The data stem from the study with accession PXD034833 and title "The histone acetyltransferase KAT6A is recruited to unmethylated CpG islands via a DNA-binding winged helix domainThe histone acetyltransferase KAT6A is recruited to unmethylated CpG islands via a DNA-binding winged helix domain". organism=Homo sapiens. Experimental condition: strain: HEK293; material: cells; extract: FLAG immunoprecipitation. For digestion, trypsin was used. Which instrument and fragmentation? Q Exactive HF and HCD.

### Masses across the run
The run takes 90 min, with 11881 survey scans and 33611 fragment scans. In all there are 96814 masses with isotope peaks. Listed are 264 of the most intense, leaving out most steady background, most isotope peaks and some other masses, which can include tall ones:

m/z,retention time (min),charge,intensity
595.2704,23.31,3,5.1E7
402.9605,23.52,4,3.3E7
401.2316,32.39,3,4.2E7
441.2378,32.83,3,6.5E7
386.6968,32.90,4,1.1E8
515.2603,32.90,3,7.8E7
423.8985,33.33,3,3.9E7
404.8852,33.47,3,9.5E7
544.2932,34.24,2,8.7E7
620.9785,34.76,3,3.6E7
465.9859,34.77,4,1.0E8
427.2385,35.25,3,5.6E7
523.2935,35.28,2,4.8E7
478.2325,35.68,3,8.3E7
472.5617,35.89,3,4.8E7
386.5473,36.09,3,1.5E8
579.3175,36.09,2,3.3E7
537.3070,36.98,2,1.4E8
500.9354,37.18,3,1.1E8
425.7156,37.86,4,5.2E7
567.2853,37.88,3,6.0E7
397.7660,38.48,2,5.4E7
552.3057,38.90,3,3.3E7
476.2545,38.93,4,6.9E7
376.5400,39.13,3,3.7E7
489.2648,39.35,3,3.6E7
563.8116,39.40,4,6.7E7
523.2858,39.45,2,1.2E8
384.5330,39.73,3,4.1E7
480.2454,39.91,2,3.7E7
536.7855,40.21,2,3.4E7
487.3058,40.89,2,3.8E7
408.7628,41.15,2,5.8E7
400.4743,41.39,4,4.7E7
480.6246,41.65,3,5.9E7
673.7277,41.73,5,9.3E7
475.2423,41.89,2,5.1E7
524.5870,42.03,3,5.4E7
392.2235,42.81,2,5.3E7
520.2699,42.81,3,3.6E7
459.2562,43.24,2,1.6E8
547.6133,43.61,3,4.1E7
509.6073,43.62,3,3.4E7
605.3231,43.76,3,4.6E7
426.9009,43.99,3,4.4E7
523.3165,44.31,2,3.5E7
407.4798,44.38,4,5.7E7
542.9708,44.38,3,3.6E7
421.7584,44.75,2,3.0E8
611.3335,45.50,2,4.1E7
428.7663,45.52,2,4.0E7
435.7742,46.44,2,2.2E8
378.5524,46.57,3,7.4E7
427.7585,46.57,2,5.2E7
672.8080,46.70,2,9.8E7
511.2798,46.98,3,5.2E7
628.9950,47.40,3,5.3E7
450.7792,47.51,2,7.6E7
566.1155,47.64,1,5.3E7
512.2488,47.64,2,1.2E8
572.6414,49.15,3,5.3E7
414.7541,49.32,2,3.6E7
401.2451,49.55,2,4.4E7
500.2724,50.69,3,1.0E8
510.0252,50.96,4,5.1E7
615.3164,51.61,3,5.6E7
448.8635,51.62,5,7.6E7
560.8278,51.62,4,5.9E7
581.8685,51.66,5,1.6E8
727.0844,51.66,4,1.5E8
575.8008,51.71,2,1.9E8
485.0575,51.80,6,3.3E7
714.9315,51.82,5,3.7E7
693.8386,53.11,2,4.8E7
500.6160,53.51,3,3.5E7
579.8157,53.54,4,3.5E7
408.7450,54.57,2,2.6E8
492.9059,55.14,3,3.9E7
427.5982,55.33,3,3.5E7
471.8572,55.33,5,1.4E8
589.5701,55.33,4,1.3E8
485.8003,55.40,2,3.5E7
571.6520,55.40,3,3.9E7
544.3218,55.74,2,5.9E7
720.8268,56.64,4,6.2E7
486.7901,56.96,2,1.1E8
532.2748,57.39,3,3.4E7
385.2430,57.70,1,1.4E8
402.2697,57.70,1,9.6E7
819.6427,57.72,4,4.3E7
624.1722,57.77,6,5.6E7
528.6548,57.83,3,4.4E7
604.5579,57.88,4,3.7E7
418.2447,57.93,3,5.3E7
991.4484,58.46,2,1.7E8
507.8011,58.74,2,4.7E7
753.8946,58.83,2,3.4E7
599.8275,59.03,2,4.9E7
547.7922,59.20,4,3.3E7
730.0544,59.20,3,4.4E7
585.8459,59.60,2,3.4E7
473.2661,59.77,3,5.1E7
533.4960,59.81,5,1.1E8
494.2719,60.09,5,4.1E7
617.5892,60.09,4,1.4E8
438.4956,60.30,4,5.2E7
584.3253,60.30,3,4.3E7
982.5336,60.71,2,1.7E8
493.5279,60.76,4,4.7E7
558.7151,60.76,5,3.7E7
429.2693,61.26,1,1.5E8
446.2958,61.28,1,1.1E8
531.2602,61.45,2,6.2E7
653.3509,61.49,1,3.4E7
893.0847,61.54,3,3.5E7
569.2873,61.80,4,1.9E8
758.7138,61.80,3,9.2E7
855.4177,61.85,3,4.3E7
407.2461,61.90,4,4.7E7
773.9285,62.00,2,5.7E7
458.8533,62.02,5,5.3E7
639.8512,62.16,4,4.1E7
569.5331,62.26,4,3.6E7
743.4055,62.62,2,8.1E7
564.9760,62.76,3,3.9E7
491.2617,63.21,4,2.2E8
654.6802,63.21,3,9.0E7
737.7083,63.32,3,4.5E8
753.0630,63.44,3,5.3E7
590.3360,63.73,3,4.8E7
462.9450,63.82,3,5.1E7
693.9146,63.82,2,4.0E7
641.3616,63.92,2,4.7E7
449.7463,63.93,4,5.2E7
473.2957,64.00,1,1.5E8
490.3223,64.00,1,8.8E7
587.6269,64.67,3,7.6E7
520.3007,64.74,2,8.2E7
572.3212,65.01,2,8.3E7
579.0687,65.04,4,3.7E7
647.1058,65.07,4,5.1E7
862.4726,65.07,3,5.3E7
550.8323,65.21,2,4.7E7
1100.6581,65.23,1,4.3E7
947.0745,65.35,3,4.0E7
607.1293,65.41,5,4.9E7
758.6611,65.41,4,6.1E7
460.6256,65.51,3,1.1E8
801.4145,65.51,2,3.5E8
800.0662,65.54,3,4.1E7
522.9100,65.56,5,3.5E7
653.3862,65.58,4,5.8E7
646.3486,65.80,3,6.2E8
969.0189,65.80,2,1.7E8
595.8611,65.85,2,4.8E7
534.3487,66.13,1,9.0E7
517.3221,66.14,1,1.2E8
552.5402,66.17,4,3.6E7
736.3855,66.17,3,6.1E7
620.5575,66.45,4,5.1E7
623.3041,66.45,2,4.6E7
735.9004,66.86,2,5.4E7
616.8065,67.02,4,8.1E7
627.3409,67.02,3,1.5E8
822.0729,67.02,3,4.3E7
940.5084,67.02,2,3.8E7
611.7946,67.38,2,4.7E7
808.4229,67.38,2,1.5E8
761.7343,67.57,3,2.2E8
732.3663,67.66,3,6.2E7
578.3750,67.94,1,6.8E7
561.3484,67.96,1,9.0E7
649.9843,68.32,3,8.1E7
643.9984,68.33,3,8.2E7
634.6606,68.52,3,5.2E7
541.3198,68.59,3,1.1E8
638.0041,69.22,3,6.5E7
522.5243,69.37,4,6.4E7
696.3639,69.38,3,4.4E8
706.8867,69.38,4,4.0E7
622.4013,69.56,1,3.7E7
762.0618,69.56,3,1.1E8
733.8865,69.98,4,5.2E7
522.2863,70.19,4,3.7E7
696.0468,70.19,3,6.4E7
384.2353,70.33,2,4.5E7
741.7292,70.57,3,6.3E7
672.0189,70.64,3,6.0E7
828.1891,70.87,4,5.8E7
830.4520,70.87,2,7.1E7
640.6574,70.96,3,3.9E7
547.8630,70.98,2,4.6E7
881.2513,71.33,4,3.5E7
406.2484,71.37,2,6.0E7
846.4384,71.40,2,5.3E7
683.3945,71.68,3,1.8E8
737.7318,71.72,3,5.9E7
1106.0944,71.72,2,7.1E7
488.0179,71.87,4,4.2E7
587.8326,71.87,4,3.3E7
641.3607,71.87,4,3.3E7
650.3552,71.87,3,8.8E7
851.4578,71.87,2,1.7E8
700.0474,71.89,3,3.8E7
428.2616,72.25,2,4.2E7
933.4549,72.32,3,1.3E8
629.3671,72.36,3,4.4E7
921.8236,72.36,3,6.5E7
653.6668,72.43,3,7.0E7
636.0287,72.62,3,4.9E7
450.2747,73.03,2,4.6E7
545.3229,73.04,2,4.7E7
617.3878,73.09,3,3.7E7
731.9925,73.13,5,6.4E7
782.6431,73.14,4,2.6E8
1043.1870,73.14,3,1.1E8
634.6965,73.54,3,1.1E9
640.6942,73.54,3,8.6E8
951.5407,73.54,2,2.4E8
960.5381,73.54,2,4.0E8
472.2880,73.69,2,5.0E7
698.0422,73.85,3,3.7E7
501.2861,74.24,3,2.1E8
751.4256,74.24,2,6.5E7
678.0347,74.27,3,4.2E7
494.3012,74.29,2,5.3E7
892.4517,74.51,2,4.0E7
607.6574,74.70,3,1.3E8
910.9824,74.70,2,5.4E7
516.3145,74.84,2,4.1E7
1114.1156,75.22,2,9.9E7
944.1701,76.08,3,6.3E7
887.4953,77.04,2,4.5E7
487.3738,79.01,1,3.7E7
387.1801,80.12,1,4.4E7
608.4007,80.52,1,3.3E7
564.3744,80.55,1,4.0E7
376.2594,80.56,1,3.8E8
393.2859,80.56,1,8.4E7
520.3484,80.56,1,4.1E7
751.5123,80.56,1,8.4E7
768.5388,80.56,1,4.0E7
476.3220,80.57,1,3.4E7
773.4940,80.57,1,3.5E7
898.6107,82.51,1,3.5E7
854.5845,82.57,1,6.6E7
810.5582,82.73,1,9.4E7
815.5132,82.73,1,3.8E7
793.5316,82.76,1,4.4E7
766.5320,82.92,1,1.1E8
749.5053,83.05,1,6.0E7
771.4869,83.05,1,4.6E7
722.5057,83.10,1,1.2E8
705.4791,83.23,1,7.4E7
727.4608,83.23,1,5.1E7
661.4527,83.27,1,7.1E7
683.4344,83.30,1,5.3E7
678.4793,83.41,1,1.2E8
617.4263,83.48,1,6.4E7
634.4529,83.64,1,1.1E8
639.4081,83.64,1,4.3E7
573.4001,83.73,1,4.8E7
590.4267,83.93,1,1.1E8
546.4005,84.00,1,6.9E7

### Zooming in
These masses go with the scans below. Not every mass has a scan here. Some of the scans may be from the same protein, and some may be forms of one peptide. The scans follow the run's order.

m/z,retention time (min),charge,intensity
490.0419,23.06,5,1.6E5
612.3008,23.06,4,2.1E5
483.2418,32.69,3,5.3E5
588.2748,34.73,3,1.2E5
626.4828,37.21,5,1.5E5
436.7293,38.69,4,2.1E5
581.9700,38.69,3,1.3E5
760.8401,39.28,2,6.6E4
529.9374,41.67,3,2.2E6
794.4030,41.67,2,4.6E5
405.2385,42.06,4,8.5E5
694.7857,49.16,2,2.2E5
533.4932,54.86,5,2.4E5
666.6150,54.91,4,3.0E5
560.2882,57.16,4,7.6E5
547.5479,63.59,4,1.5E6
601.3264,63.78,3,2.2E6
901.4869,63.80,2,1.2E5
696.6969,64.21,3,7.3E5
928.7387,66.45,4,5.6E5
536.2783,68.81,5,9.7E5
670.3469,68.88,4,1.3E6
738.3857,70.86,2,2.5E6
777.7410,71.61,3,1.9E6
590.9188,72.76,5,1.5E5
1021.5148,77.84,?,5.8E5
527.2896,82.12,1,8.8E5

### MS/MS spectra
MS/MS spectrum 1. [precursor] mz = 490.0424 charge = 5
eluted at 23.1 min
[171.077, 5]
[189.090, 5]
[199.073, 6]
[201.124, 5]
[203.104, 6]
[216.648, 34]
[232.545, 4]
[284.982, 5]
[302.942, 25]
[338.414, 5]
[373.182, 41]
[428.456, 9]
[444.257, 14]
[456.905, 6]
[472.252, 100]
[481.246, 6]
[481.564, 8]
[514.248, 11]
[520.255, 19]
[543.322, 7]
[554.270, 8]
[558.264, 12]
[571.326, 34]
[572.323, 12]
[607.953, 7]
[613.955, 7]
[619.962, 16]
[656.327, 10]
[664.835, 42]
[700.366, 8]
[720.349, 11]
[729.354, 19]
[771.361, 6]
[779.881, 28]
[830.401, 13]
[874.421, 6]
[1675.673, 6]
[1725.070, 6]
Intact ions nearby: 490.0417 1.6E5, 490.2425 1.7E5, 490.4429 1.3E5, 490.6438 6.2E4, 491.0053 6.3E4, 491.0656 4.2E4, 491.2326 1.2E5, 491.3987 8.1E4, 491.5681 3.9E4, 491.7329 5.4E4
Fragment matches: y11++ 664.835; y12++ +E 729.354; y13++ +T 779.881; y13+++ 520.255; y14++ +T 830.401; b3+ +RSE 373.182; b4+ +V 472.252; b5+ +V 571.326; b6+ +E 700.366; y11-NH3++ 656.327; y12-H2O++ 720.349; y13-NH3++ 771.361; a4+ 444.257; internal ST-H2O 171.077; internal ST 189.090; internal TT 203.104
Sequence: RSEVVESTTESQDKENSHQKK 90%
From: Telomere-associated protein RIF1 (RIF1, Q5UIP0)

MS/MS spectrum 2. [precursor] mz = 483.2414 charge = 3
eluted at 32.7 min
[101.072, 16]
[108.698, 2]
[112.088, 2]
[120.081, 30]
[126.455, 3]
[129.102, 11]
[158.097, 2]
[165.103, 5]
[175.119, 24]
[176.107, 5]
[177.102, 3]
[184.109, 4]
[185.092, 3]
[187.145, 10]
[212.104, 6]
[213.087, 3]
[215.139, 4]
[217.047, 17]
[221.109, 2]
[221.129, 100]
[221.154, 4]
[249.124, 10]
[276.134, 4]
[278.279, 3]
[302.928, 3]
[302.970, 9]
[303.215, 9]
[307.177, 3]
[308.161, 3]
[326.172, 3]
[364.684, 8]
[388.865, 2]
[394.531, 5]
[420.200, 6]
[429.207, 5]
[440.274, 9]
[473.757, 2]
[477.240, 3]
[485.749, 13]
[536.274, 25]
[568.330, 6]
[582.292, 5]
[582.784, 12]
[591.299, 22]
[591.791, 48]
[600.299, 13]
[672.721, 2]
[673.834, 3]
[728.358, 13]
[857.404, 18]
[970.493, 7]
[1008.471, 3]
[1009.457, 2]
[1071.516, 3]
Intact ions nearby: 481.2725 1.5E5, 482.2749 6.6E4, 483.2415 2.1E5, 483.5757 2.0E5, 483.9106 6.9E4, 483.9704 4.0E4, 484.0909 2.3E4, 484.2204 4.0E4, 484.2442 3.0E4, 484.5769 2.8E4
Fragment matches: y1+ +R 175.119; y2+ +K 303.215; y3+ +H 440.274; y4+ +Q 568.330; y5+ +C(cam) 728.358; y5++ 364.684; y6+ +E 857.404; y6++ 429.207; y7+ +L 970.493; y7++ 485.749; y8++ +T 536.274; y9++ +Q 600.299; y10++ +F 673.834; b2+ +TF 249.124; y6-H2O++ 420.200; y9-H2O++ 591.299; y9-NH3++ 591.791; a2+ 221.129; precursor-H2O+++ 477.240; internal TL-CO 187.145; internal TL 215.139; internal FQ 276.134; imm. Q 101.072; imm. R-NH3 112.088; imm. F 120.081
Sequence: TFQTLEC(cam)QHKR 99%
From: Telomere-associated protein RIF1 (RIF1, Q5UIP0)

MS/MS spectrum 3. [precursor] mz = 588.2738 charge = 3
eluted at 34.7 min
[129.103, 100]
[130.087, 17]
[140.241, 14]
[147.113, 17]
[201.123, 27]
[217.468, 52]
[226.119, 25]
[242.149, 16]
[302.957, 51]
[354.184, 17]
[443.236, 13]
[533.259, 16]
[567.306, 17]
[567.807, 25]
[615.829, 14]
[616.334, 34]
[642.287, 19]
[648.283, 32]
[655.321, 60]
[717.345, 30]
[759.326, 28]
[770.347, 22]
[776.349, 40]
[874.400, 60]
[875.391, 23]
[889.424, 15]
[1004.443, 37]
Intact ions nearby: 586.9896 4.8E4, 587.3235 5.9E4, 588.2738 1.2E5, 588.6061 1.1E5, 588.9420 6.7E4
Fragment matches: y1+ +K 147.113; y4+ +QEE 533.259; y5+ +D 648.283; y6+ +Q 776.349; y7+ +I 889.424; y8+ +D 1004.443; b8+ 874.400; y1-H2O+ 129.103; y1-NH3+ 130.087; y6-NH3+ 759.326; b2-NH3+ 226.119; b6-H2O+ 642.287
Sequence: NKSNESVDIQDQEEK 90%
From: Telomere-associated protein RIF1 (RIF1, Q5UIP0)

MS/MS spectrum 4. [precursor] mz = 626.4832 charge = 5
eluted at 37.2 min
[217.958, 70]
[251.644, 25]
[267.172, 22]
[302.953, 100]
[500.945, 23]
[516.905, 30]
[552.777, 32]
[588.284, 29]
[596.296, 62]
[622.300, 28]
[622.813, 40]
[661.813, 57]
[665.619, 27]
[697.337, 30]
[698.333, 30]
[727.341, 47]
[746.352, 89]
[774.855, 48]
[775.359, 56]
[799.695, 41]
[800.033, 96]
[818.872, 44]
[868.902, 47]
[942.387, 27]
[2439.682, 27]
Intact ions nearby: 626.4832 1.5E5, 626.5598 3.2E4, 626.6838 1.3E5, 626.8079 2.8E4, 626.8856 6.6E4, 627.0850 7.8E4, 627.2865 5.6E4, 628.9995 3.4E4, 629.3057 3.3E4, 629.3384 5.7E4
Fragment matches: y9++ 552.777; y10++ +S 596.296; y11++ +M 661.813; y13++ +PE 774.855; y13+++ 516.905; y15++ +TS 868.902; y16+++ +K 622.300; y18+++ +LD 698.333; y19+++ +S 727.341; y20+++ +G 746.352; y21+++ +C(cam) 799.695; y13++ isotope 775.359; y21+++ isotope 800.033
Sequence: SSLSNNEC(cam)GSLDKTSPEMSNSNNDERKK 90%
From: Telomere-associated protein RIF1 (RIF1, Q5UIP0)

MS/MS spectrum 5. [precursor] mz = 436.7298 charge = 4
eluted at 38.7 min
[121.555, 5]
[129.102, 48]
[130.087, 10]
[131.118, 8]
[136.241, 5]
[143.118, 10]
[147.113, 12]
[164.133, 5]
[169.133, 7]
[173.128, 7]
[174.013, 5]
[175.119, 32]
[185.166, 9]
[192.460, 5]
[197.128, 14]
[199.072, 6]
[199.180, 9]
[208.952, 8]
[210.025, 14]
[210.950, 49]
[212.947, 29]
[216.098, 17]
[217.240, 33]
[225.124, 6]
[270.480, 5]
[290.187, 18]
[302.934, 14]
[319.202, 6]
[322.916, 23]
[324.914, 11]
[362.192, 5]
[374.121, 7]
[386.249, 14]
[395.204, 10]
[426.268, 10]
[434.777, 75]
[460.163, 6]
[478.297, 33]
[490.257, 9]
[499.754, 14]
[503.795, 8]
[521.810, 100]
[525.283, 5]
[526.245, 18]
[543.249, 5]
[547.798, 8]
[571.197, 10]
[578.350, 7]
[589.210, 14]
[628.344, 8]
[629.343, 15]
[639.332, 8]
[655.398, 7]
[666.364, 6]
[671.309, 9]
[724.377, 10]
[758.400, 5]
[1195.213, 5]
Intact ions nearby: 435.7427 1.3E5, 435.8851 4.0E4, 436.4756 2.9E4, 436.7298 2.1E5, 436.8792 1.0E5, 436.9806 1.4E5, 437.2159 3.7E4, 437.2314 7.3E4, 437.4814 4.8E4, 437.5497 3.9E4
Fragment matches: y1+ +R 175.119; y6++ 386.249; y7++ +P 434.777; y7+++ 290.187; y8++ +S 478.297; y8+++ 319.202; y9++ +S 521.810; y10++ +I 578.350; b2+ +SQ 216.098; b4+ +ED 460.163; b5+ +E 589.210; y5-NH3+ 655.398; y7-NH3++ 426.268; b2-NH3+ 199.072; b5-H2O+ 571.197; internal PV-CO 169.133; internal PV 197.128; internal EDE 374.121
Sequence: SQEDEISSPVNKVRR 99%
From: Telomere-associated protein RIF1 (RIF1, Q5UIP0)

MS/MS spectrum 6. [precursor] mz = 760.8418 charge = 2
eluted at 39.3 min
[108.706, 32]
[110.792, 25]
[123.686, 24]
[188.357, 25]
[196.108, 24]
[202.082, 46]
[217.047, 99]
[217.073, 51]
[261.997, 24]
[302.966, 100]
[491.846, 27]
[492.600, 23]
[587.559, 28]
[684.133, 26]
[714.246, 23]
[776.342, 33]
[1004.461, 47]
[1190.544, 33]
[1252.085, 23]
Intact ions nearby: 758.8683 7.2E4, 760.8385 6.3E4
Fragment matches: y6+ 776.342; y8+ +DI 1004.461; y10+ +SV 1190.544; b2+ +SN 202.082
Sequence: SNESVDIQDQEEK 90%
From: Telomere-associated protein RIF1 (RIF1, Q5UIP0)

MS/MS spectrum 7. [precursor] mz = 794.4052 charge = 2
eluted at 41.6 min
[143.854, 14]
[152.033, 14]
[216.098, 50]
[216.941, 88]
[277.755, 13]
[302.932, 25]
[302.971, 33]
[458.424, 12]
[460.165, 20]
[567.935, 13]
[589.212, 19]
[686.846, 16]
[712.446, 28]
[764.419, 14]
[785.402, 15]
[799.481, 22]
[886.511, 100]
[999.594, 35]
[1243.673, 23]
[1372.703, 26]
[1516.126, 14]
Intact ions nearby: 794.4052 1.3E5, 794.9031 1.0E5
Relative to scan 5, this peptide measures about 156.09 Da lighter. Shared peaks include scan 5's b2+, b4+ and b5+.
Fragment matches: y6+ 712.446; y7+ +S 799.481; y8+ +S 886.511; y9+ +I 999.594; y11+ +DE 1243.673; y12+ +E 1372.703; y12++ 686.846; b2+ +SQ 216.098; b4+ +ED 460.165; b5+ +E 589.212; precursor-H2O++ 785.402
Sequence: SQEDEISSPVNKVR 99%
From: Telomere-associated protein RIF1 (RIF1, Q5UIP0)

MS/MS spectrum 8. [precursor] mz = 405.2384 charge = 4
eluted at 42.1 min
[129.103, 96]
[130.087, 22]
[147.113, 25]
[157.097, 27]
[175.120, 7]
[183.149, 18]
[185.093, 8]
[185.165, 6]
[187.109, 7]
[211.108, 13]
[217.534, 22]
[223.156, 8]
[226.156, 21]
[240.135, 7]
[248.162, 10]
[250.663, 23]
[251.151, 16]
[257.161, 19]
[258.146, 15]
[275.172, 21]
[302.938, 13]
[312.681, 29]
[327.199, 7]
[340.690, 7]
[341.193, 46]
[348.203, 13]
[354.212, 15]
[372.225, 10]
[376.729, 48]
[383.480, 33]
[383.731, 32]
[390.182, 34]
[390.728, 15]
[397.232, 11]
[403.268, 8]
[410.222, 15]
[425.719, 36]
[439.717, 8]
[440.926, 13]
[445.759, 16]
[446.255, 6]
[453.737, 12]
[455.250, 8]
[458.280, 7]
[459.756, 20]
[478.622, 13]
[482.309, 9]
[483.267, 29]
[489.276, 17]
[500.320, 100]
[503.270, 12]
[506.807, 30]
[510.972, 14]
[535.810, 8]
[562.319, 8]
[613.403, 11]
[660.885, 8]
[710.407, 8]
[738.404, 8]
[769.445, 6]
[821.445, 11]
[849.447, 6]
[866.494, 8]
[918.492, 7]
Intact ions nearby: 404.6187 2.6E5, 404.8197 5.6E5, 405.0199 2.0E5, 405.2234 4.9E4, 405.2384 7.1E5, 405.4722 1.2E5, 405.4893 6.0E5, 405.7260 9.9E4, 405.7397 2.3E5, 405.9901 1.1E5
Fragment matches: y1+ +K 147.113; y2+ +Q 275.172; y3+ +K 403.268; y4+ +P 500.320; y4++ 250.663; y5+ +L 613.403; y9++ 535.810; y11++ +HI 660.885; y11+++ 440.926; y12+++ +L 478.622; y13+++ +P 510.972; y13++++ 383.480; b2+ +SP 185.093; b8++ 453.737; b9++ +V 503.270; y1-H2O+ 129.103; y1-NH3+ 130.087; y2-H2O+ 257.161; y2-NH3+ 258.146; y4-H2O+ 482.309; a2+ 157.097; internal PLH 348.203; internal PKQ 354.212; y13++++ isotope 383.731
Sequence: SPLHIKDDVLPKQK 99%
From: Telomere-associated protein RIF1 (RIF1, Q5UIP0)

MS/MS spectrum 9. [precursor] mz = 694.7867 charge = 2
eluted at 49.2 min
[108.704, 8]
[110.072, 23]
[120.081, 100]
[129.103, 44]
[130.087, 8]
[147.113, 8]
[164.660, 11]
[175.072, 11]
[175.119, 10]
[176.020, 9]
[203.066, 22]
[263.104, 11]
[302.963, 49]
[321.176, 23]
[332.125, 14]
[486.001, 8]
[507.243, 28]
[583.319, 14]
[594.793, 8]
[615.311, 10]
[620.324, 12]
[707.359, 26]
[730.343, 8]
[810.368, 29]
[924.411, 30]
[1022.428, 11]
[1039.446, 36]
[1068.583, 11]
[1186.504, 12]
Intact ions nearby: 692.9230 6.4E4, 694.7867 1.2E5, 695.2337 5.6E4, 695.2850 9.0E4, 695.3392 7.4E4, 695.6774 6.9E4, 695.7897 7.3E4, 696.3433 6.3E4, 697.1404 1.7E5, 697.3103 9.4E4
Fragment matches: y1+ +K 147.113; y3+ +SS 321.176; y5+ +GE 507.243; y6+ +L 620.324; y7+ +S 707.359; y8+ +C 810.368; y9+ +N 924.411; y10+ +D 1039.446; y11+ +F 1186.504; b2+ +DS 203.066; y1-H2O+ 129.103; y1-NH3+ 130.087; b3-H2O+ 332.125; a2+ 175.072; internal FD 263.104; imm. F 120.081
Sequence: DSFDNCSLGESSK 99%
From: Telomere-associated protein RIF1 (RIF1, Q5UIP0)

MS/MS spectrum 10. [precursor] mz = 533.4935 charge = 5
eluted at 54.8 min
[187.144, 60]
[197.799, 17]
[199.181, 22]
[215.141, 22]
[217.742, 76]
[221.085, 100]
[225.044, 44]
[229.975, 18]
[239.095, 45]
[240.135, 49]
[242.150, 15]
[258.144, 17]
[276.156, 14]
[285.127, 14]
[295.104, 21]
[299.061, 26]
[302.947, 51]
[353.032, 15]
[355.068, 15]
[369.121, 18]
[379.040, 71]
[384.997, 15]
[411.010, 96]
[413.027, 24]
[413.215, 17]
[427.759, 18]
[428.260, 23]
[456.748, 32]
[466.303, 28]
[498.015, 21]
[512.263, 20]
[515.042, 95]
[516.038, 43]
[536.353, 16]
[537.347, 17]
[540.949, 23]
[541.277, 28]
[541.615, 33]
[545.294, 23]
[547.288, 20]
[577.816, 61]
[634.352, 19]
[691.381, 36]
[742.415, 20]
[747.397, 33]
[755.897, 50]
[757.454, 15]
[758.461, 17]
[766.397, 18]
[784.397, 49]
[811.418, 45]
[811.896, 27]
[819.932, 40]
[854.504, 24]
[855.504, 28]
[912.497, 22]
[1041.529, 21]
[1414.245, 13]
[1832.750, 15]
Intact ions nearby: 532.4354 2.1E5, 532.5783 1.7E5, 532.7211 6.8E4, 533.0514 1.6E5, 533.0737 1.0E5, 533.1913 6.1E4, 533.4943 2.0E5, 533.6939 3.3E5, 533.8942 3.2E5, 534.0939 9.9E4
Fragment matches: y2+ +EK 276.156; y3+ +H 413.215; y7+ 784.397; y8++ +K 456.748; y9+ +E 1041.529; y10++ +I 577.816; y11++ +L 634.352; y12++ +N 691.381; y13++ +E 755.897; y14++ +Q 819.932; b8+ 912.497; y2-H2O+ 258.144; y7-H2O+ 766.397; y9-H2O++ 512.263; y13-NH3++ 747.397; y14-NH3++ 811.418; b2-NH3+ 240.135; b4-NH3+ 466.303; b5-H2O+ 536.353; b5-NH3+ 537.347
Sequence: QKLIAEQTLQENLIEKGSNLHEK 99%
From: Telomere-associated protein RIF1 (RIF1, Q5UIP0)

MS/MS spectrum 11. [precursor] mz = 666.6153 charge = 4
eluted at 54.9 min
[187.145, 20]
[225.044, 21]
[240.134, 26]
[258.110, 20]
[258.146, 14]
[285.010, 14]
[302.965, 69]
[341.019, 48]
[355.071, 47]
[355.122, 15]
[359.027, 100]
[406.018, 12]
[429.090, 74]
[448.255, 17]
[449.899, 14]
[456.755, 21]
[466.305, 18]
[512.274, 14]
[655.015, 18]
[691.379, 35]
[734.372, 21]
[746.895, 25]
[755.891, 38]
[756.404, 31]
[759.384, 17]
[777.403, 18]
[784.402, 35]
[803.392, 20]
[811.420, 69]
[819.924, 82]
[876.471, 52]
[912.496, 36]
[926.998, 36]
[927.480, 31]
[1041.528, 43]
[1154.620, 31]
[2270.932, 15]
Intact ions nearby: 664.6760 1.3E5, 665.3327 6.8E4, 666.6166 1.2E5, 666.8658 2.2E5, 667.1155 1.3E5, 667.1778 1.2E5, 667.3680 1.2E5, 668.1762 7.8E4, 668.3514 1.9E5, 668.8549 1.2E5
The same neutral mass as scan 10, at another charge and at about the same time. Shared peaks include that scan's y7+, y9+, y12++, y13++ and y14++.
Fragment matches: y7+ 784.402; y8+ +K 912.496; y9+ +E 1041.528; y10+ +I 1154.620; y12++ +NL 691.379; y13++ +E 755.891; y14++ +Q 819.924; y16++ +TL 926.998; b8++ 456.755; b15++ 876.471; y2-H2O+ 258.146; y9-H2O++ 512.274; y14-NH3++ 811.420; b2-NH3+ 240.134; b4-NH3+ 466.305; b8-NH3++ 448.255; b13-NH3++ 746.895; internal EQ 258.110
Sequence: QKLIAEQTLQENLIEKGSNLHEK 90%
From: Telomere-associated protein RIF1 (RIF1, Q5UIP0)

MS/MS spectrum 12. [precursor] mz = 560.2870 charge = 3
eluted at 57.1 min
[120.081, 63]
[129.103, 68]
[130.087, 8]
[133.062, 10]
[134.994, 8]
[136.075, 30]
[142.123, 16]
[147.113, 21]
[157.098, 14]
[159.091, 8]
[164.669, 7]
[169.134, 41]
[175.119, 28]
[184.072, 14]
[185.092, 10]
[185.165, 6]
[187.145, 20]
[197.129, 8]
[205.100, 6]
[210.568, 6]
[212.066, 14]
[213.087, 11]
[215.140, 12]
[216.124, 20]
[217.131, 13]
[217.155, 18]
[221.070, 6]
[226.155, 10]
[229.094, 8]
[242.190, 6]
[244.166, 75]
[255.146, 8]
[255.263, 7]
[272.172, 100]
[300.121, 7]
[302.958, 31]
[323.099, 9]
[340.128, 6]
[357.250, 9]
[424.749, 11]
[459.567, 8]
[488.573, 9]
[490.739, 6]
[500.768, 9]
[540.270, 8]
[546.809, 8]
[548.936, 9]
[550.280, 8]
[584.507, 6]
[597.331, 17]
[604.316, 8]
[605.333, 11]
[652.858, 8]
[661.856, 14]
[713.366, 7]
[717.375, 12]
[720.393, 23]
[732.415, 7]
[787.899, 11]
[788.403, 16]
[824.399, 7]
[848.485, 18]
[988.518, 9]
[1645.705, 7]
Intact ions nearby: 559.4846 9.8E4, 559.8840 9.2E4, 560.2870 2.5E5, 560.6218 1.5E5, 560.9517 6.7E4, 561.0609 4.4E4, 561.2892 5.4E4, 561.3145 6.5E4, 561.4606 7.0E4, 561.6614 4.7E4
Fragment matches: y1+ +K 147.113; y2+ +P 244.166; y3+ +L 357.250; y6+ +TDF 720.393; y7+ +K 848.485; y7++ 424.749; y9++ +MI 546.809; y10++ +T 597.331; y11++ +E 661.856; b2+ +NN 229.094; y1-H2O+ 129.103; y1-NH3+ 130.087; y2-H2O+ 226.155; y11-H2O++ 652.858; y12-NH3++ 717.375; b2-NH3+ 212.066; b3-NH3+ 340.128; imm. F 120.081
Sequence: NNQETMIKTDFLPK 99%
From: Telomere-associated protein RIF1 (RIF1, Q5UIP0)

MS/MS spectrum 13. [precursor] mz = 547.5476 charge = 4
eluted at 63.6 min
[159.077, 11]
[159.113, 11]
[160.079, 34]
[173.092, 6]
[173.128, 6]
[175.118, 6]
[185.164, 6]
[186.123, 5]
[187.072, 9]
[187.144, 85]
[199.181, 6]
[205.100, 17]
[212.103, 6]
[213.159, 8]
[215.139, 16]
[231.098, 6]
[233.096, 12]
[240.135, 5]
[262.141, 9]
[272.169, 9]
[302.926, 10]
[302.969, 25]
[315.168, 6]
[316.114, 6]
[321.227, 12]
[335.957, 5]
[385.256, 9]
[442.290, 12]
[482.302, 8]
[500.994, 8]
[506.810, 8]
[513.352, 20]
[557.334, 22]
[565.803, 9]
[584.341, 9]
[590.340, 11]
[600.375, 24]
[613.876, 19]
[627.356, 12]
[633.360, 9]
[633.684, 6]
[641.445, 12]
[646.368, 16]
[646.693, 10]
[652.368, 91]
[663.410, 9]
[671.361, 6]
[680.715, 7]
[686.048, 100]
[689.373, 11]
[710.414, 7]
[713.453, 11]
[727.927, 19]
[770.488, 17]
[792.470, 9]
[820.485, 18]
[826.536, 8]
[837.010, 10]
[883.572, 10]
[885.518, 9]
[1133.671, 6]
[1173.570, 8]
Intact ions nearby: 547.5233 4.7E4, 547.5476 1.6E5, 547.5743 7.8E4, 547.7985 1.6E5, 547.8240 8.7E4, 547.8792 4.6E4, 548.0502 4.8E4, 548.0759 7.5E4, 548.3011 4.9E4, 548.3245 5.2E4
Fragment matches: y1+ +R 175.118; y2+ +P 272.169; y3+ +L 385.256; y4+ +K 513.352; y5+ +K 641.445; y5++ 321.227; y6+ +E 770.488; y7+ +I 883.572; y7++ 442.290; y8++ +E 506.810; y9++ +T 557.334; y10++ +I 613.876; y11++ +V 663.410; y12++ +E 727.927; y14++ +GK 820.485; y15+++ +E 590.340; y16+++ +E 633.360; y17+++ +G 652.368; y18+++ +T 686.048; b2+ +MT 233.096; a2+ 205.100; internal TG 159.077; internal VI-CO 185.164; internal GK 186.123; internal GE 187.072; internal IT-CO 187.144; internal VI 213.159; internal IT 215.139; internal TE 231.098; internal EGK 315.168; internal GEE 316.114
Sequence: MTGEEGKEVITEIEKKLPR 99%
From: Telomere-associated protein RIF1 (RIF1, Q5UIP0)

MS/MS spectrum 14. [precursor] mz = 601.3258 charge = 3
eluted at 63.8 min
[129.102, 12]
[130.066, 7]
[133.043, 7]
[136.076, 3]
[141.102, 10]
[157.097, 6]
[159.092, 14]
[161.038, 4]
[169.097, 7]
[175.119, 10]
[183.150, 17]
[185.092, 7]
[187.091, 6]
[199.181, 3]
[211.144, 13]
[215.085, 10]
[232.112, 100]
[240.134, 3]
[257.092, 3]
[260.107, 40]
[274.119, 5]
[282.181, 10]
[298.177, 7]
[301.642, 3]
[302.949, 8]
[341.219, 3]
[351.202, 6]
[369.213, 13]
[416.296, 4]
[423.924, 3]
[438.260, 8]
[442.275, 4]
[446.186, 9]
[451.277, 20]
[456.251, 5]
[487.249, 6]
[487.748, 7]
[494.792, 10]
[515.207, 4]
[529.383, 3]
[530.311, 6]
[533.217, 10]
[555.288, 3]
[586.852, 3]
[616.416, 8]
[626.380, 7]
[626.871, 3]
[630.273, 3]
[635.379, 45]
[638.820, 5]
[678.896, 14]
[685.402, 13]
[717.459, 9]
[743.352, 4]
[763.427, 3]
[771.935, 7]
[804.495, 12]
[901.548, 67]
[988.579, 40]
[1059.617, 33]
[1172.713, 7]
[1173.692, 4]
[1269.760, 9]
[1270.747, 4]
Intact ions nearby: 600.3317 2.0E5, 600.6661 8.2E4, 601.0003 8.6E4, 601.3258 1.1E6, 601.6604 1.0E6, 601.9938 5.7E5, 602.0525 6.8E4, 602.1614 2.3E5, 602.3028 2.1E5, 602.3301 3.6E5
Fragment matches: y1+ +R 175.119; y3+ +LK 416.296; y4+ +I 529.383; y5+ +S 616.416; y6+ +T 717.459; y7+ +S 804.495; y8+ +P 901.548; y8++ 451.277; y9+ +S 988.579; y9++ 494.792; y10+ +A 1059.617; y10++ 530.311; y11++ +L 586.852; y12+ +P 1269.760; y12++ 635.379; y13++ +S 678.896; y14++ +W 771.935; b2+ +C(cam)V 260.107; b3+ +W 446.186; b4+ +S 533.217; b5+ +P 630.273; b6+ +L 743.352; y8-H2O++ 442.275; y12-H2O++ 626.380; y12-NH3++ 626.871; y14-NH3++ 763.427; b4-H2O+ 515.207; a1+ 133.043; a2+ 232.112; internal SP-CO 157.097; internal PL-CO 183.150; internal SP 185.092; internal PL 211.144; internal WS 274.119; internal PLA 282.181; internal SPL 298.177; internal SPLA 369.213; imm. W 159.092
Sequence: C(cam)VWSPLASPSTSILKR 99%
From: Telomere-associated protein RIF1 (RIF1, Q5UIP0)

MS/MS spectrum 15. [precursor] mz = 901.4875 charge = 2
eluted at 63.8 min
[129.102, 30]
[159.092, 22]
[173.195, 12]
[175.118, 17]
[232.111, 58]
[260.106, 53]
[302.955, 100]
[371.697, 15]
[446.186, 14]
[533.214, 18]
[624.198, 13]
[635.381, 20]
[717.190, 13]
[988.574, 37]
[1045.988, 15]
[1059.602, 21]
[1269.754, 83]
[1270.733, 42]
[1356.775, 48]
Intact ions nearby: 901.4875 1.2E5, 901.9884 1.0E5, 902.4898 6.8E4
Same neutral mass as scan 14, at another charge and at about the same time. Recurring here: that scan's b2+, b3+, b4+, y1+, y9+, y10+, y12+ and y12++.
Fragment matches: y1+ +R 175.118; y9+ 988.574; y10+ +A 1059.602; y12+ +PL 1269.754; y12++ 635.381; y13+ +S 1356.775; b2+ +C(cam)V 260.106; b3+ +W 446.186; b4+ +S 533.214; a2+ 232.111; imm. W 159.092
Sequence: C(cam)VWSPLASPSTSILKR 90%
From: Telomere-associated protein RIF1 (RIF1, Q5UIP0)

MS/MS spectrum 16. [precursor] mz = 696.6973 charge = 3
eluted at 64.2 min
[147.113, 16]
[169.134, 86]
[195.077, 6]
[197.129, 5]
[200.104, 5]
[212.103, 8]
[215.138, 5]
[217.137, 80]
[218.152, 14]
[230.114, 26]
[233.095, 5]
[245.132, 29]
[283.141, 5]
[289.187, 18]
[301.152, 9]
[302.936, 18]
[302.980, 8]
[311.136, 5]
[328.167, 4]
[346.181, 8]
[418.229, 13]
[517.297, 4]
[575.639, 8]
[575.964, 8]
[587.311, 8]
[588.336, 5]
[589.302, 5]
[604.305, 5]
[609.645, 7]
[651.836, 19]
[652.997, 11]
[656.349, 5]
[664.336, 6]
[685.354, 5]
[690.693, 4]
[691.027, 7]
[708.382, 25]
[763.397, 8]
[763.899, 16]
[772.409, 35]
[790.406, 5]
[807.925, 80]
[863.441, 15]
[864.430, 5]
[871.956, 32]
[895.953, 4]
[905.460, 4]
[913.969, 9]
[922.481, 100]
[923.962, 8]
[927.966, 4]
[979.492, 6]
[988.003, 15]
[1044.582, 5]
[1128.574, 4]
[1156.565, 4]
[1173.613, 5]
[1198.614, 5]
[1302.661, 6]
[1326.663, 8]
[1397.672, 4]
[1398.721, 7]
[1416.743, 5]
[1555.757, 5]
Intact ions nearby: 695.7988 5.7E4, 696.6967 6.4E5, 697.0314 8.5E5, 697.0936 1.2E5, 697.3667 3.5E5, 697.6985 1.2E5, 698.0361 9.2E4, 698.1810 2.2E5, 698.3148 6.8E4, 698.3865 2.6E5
Fragment matches: y1+ +K 147.113; y2+ +A 218.152; y3+ +A 289.187; y4+ +E 418.229; y5+ +V 517.297; y6+ +A 588.336; y10+ 1044.582; y11+ +E 1173.613; y11++ 587.311; y12+ +E 1302.661; y12++ 651.836; y13++ +L 708.382; y14++ +Q 772.409; y15++ +A 807.925; y16++ +Q 871.956; y17++ +T 922.481; y18++ +M 988.003; b2+ +LM 245.132; b3+ +T 346.181; y13-NH3+ 1398.721; y14-H2O++ 763.397; y14-NH3++ 763.899; y16-NH3++ 863.441; y17-NH3++ 913.969; y18-NH3++ 979.492; b3-H2O+ 328.167; a2+ 217.137; precursor-H2O+++ 690.693; precursor-NH3+++ 691.027; internal QA 200.104; internal TQ-H2O 212.103; internal TQ 230.114; internal MT 233.095; internal TQA-H2O 283.141; internal TQA 301.152
Sequence: LMTQAQLEEATRQAVEAAK 99%
From: Small ribosomal subunit protein mS22 (MRPS22, P82650)

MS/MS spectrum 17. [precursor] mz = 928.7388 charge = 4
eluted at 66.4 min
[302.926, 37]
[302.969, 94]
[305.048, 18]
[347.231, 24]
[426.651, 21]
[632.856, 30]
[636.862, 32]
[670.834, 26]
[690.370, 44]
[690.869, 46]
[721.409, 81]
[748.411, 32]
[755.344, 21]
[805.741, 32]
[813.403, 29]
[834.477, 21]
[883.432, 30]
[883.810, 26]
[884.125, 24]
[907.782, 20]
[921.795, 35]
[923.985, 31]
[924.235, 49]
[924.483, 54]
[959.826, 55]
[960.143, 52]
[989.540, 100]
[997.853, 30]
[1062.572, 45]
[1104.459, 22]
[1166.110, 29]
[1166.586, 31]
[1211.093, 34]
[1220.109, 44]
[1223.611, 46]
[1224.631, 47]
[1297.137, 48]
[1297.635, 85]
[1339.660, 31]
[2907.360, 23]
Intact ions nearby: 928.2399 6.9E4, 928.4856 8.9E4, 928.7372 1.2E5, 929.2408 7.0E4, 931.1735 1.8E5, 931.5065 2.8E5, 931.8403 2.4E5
Fragment matches: y3+ +TVK 347.231; y7+ 721.409; y8+ +I 834.477; y10+ +NN 1062.572; y12++ +PL 636.862; y22++ 1166.110; y23++ +D 1223.611; y24++ +F 1297.137; y25+++ +K 907.782; b8+ 989.540; b10++ +KF 632.856; b11++ +D 690.370; b21+++ 813.403; b21-NH3++ 1211.093; precursor-NH3++++ 923.985; b11++ isotope 690.869; precursor-NH3++++ isotope 924.235; precursor-NH3++++ 2nd isotope 924.483; y24++ isotope 1297.635
Sequence: RQTFITLEKFDGSENRPFSPSPLNNISSTVTVK with an M+2 precursor 85%
From: Telomere-associated protein RIF1 (RIF1, Q5UIP0)

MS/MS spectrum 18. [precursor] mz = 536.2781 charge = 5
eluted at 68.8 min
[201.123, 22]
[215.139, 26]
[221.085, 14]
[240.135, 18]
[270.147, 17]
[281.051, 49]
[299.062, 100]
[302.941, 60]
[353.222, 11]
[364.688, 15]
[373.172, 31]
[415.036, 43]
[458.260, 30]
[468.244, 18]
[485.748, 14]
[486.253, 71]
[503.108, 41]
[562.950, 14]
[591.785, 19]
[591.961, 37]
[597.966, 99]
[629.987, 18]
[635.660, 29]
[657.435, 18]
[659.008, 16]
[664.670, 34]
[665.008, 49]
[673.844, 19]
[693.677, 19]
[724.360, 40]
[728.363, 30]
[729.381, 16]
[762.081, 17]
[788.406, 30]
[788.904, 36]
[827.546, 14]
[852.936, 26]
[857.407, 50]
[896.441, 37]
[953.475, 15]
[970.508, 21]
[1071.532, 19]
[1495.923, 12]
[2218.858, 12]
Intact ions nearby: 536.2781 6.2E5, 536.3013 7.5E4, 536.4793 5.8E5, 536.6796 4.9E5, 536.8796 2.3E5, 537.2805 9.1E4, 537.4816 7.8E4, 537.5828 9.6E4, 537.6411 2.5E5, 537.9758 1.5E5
Compared with scan 2, the neutral mass is about 1229.65 Da heavier. Shared peaks include that scan's y5+, y5++, y6+, y7+, y7++ and y10++.
Fragment matches: y5+ 728.363; y5++ 364.688; y6+ +E 857.407; y7+ +L 970.508; y7++ 485.748; y8+ +T 1071.532; y10++ +FQ 673.844; y11++ +T 724.360; y12++ +K 788.406; y13++ +E 852.936; y14++ +S 896.441; y14+++ 597.966; y15+++ +L 635.660; y16+++ +S 664.670; y17+++ +S 693.677; b5+ 486.253; y7-NH3+ 953.475; y9-NH3++ 591.785; b4-H2O+ 353.222; b5-H2O+ 468.244; a5+ 458.260; internal IS 201.123; internal TL 215.139; internal GISD 373.172; y16+++ isotope 665.008; y12++ isotope 788.904
Sequence: IGISDISSLSEKTFQTLEC(cam)QHKR 99%
From: Telomere-associated protein RIF1 (RIF1, Q5UIP0)

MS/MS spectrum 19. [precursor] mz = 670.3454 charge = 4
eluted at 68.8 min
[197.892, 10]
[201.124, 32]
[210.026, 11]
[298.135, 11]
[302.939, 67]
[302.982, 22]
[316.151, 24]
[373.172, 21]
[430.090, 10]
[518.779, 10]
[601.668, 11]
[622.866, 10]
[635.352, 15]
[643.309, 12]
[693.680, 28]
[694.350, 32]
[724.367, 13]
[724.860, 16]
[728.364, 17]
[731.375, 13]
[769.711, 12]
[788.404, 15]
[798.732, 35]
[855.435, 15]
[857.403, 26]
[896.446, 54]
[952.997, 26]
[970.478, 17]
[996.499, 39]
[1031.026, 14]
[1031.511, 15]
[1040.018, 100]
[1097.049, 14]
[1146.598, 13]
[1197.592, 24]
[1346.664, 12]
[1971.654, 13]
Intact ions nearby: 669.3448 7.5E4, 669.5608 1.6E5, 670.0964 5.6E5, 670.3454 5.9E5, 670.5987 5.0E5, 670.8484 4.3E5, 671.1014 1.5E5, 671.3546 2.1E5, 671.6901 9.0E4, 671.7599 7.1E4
Fragment matches: y5+ 728.364; y6+ +E 857.403; y7+ +L 970.478; y10+ +FQT 1346.664; y11++ +T 724.367; y12++ +K 788.404; y14++ +SE 896.446; y15++ +L 952.997; y16++ +S 996.499; y17++ +S 1040.018; y17+++ 693.680; y18+++ +I 731.375; y19+++ +D 769.711; y20++ +S 1197.592; y20+++ 798.732; y22+++ +GI 855.435; y17-H2O++ 1031.026; y17-NH3++ 1031.511; internal IS 201.124; internal ISD 316.151; internal GISD 373.172
Sequence: IGISDISSLSEKTFQTLEC(cam)QHKR with an M+1 precursor 99%
From: Telomere-associated protein RIF1 (RIF1, Q5UIP0)

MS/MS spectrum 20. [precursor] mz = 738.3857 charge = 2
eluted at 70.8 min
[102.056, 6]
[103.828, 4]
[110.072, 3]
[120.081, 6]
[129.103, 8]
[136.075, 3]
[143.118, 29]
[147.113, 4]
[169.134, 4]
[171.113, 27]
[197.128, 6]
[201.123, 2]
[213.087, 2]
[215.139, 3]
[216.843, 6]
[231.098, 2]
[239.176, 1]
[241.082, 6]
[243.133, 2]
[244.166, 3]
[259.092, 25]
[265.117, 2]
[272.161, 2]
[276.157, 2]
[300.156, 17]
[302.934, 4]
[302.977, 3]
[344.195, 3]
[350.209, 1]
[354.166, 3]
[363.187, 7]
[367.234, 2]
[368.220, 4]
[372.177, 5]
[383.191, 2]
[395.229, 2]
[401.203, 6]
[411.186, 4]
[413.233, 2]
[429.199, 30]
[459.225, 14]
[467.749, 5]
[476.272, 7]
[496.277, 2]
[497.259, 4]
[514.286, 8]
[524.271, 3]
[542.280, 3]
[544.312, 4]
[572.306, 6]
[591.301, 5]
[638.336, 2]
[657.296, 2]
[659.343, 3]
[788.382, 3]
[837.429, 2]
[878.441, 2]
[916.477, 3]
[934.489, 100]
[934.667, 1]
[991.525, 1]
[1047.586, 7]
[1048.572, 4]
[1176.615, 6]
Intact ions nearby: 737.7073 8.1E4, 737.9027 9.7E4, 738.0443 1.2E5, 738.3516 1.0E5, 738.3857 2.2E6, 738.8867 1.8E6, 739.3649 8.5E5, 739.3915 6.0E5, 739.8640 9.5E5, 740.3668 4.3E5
Fragment matches: y1+ +K 147.113; y2+ +E 276.157; y3+ +S 363.187; y4+ +I 476.272; y5+ +D 591.301; y7+ +VF 837.429; y8+ +P 934.489; y8++ 467.749; y9+ +I 1047.586; y10+ +E 1176.615; b2+ +GL 171.113; b3+ +E 300.156; b4+ +E 429.199; b5+ +I 542.280; y1-H2O+ 129.103; y8-H2O+ 916.477; b4-H2O+ 411.186; b5-H2O+ 524.271; a2+ 143.118; a3+ 272.161; a4+ 401.203; a5+ 514.286; internal PV-CO 169.134; internal PV 197.128; internal IS 201.123; internal LE-CO 215.139; internal EE-CO 231.098; internal EE-H2O 241.082; internal LE 243.133; internal EE 259.092; internal PVF 344.195; internal LEE-H2O 354.166; internal LEE 372.177; internal PVFD 459.225; internal PVFDI 572.306; internal PVFDIS 659.343; imm. E 102.056; imm. F 120.081
Sequence: GLEEIPVFDISEK 99%
From: Telomere-associated protein RIF1 (RIF1, Q5UIP0)

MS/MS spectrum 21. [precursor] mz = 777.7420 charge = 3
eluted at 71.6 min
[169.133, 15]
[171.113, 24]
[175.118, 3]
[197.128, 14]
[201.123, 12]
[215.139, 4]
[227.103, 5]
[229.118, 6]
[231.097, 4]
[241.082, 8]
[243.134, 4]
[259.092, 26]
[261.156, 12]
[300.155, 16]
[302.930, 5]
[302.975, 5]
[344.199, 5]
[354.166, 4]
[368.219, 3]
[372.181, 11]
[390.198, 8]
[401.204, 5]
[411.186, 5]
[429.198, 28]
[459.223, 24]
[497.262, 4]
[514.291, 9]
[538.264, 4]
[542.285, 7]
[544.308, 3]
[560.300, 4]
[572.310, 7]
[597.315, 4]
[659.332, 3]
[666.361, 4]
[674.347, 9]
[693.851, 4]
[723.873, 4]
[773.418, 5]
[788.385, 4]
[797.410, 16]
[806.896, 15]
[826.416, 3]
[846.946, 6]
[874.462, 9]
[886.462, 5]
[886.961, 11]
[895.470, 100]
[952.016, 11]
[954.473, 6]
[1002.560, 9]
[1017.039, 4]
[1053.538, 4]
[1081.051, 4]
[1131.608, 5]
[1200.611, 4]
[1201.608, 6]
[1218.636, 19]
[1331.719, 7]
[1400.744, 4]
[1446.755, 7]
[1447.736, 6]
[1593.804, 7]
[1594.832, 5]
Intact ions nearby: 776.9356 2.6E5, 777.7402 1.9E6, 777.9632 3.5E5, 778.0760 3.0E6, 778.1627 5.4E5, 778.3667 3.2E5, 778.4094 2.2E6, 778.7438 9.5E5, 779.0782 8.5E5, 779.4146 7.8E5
Against scan 20, this peptide measures about 855.45 Da heavier. Shared peaks include scan 20's b2+, b3+, b4+ and b5+. Moved by the same mass: scan 20's y1+ to 1002.560 (y9+ here), y2+ to 1131.608 (y10+ here), y3+ to 1218.636 (y11+ here), y4+ to 1331.719 (y12+ here), y5+ to 1446.755 (y13+ here).
Fragment matches: y2+ +NK 261.156; y3+ +E 390.198; y5+ +GI 560.300; y6+ +N 674.347; y7+ +V 773.418; y8+ +T 874.462; y9+ +K 1002.560; y10+ +E 1131.608; y11+ +S 1218.636; y12+ +I 1331.719; y12++ 666.361; y13+ +D 1446.755; y13++ 723.873; y14+ +F 1593.804; y14++ 797.410; y15++ +V 846.946; y16++ +P 895.470; y17++ +I 952.016; y19++ +EE 1081.051; b2+ +GL 171.113; b3+ +E 300.155; b4+ +E 429.198; b5+ +I 542.285; b11+ 1200.611; b16++ 886.462; y3-H2O+ 372.181; y11-NH3+ 1201.608; y16-NH3++ 886.961; b4-H2O+ 411.186; a4+ 401.204; a5+ 514.291; internal PV-CO 169.133; internal PV 197.128; internal IS 201.123; internal LE-CO 215.139; internal DI 229.118; internal EE-CO 231.097; internal EE-H2O 241.082; internal LE 243.134; internal EE 259.092; internal PVF 344.199; internal PVFD 459.223; internal PVFDI 572.310
Sequence: GLEEIPVFDISEKTVNGIENK 99%
From: Telomere-associated protein RIF1 (RIF1, Q5UIP0)

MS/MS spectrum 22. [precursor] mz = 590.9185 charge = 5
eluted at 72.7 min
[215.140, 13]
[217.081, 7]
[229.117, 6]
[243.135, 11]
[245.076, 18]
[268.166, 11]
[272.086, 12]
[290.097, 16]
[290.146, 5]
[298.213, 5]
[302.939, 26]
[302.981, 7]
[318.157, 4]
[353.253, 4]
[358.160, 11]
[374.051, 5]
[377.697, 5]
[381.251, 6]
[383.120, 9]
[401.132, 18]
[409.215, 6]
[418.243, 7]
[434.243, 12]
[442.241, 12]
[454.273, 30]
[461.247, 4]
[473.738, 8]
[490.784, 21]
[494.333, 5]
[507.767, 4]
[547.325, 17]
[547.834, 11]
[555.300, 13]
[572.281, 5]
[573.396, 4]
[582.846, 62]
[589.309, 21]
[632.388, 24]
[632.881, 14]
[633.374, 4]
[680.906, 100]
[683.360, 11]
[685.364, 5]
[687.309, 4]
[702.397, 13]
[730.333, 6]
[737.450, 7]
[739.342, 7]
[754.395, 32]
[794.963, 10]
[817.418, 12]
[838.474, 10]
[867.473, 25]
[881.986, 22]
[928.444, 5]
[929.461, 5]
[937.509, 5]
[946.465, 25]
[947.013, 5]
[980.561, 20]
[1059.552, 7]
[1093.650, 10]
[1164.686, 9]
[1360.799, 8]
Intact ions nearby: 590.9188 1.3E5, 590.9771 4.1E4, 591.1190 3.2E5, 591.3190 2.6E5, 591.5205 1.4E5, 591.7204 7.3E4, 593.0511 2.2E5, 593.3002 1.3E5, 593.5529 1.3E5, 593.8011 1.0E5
Fragment matches: y2+ +DR 290.146; y3+ +K 418.243; y4+ +H 555.300; y5+ +Q 683.360; y6+ +A 754.395; y6++ 377.697; y7+ +L 867.473; y7++ 434.243; y8+ +L 980.561; y8++ 490.784; y9+ +L 1093.650; y9++ 547.325; y10+ +A 1164.686; y10++ 582.846; y11++ +V 632.388; y12+ +P 1360.799; y12++ 680.906; y12+++ 454.273; y13++ +L 737.450; y14++ +D 794.963; y15++ +S 838.474; y16++ +S 881.986; b4+ 442.241; b5+ +F 589.309; b6+ +L 702.397; b7+ +D 817.418; b7++ 409.215; b8+ +E 946.465; b8++ 473.738; b9+ +L 1059.552; b13++ 739.342; b17++ 929.461; y17-H2O++ 937.509; b5-NH3+ 572.281; b6-NH3+ 685.364; b8-H2O+ 928.444; b13-H2O++ 730.333; internal EL-CO 215.140; internal ES 217.081; internal LD 229.117; internal EL 243.135; internal DE 245.076; internal PVA 268.166; internal SSD-H2O 272.086; internal SSD 290.097; internal ALL 298.213; internal LDE 358.160; internal LPVA 381.251; internal PVALL 494.333
Sequence: NKQAFLDELESSDLPVALLLAQHKDR 99%
From: CDK-activating kinase assembly factor MAT1 (MNAT1, P51948)

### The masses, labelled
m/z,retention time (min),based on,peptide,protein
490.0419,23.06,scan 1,RSEVVESTTESQDKENSHQKK,RIF1
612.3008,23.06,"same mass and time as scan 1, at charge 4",RSEVVESTTESQDKENSHQKK,RIF1
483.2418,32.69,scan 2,TFQTLEC(cam)QHKR,RIF1
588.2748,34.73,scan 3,NKSNESVDIQDQEEK,RIF1
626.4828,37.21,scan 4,SSLSNNEC(cam)GSLDKTSPEMSNSNNDERKK,RIF1
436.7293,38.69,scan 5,SQEDEISSPVNKVRR,RIF1
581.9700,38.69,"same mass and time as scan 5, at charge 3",SQEDEISSPVNKVRR,RIF1
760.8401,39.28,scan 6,SNESVDIQDQEEK,RIF1
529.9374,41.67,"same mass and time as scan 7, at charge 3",SQEDEISSPVNKVR,RIF1
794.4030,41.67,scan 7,SQEDEISSPVNKVR,RIF1
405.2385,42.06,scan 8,SPLHIKDDVLPKQK,RIF1
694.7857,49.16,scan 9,DSFDNCSLGESSK,RIF1
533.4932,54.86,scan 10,QKLIAEQTLQENLIEKGSNLHEK,RIF1
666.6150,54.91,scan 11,QKLIAEQTLQENLIEKGSNLHEK,RIF1
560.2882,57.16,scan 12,NNQETMIKTDFLPK,RIF1
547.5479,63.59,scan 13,MTGEEGKEVITEIEKKLPR,RIF1
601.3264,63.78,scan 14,C(cam)VWSPLASPSTSILKR,RIF1
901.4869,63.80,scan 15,C(cam)VWSPLASPSTSILKR,RIF1
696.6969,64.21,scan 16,LMTQAQLEEATRQAVEAAK,MRPS22
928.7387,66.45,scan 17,RQTFITLEKFDGSENRPFSPSPLNNISSTVTVK with an M+2 precursor,RIF1
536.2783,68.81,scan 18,IGISDISSLSEKTFQTLEC(cam)QHKR,RIF1
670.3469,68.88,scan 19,IGISDISSLSEKTFQTLEC(cam)QHKR with an M+1 precursor,RIF1
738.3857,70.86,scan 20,GLEEIPVFDISEK,RIF1
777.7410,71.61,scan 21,GLEEIPVFDISEKTVNGIENK,RIF1
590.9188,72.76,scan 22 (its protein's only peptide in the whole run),NKQAFLDELESSDLPVALLLAQHKDR,MNAT1 (rests on one peptide)
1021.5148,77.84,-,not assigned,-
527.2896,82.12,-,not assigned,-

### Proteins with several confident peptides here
- Scans 1, 2, 3, 4, 5, 6, 7, 8, 9, 10, 11, 12, 13, 14, 15, 17, 18, 19, 20 and 21: 17 peptides of Telomere-associated protein RIF1 (RIF1, Q5UIP0). These scans cover residues 37-55, 1148-1175, 1218-1264, 1421-1441, 1454-1488, 1574-1588, 1687-1722, 2169-2184, 2189-2203 and 2370-2390 of its 2472 residues.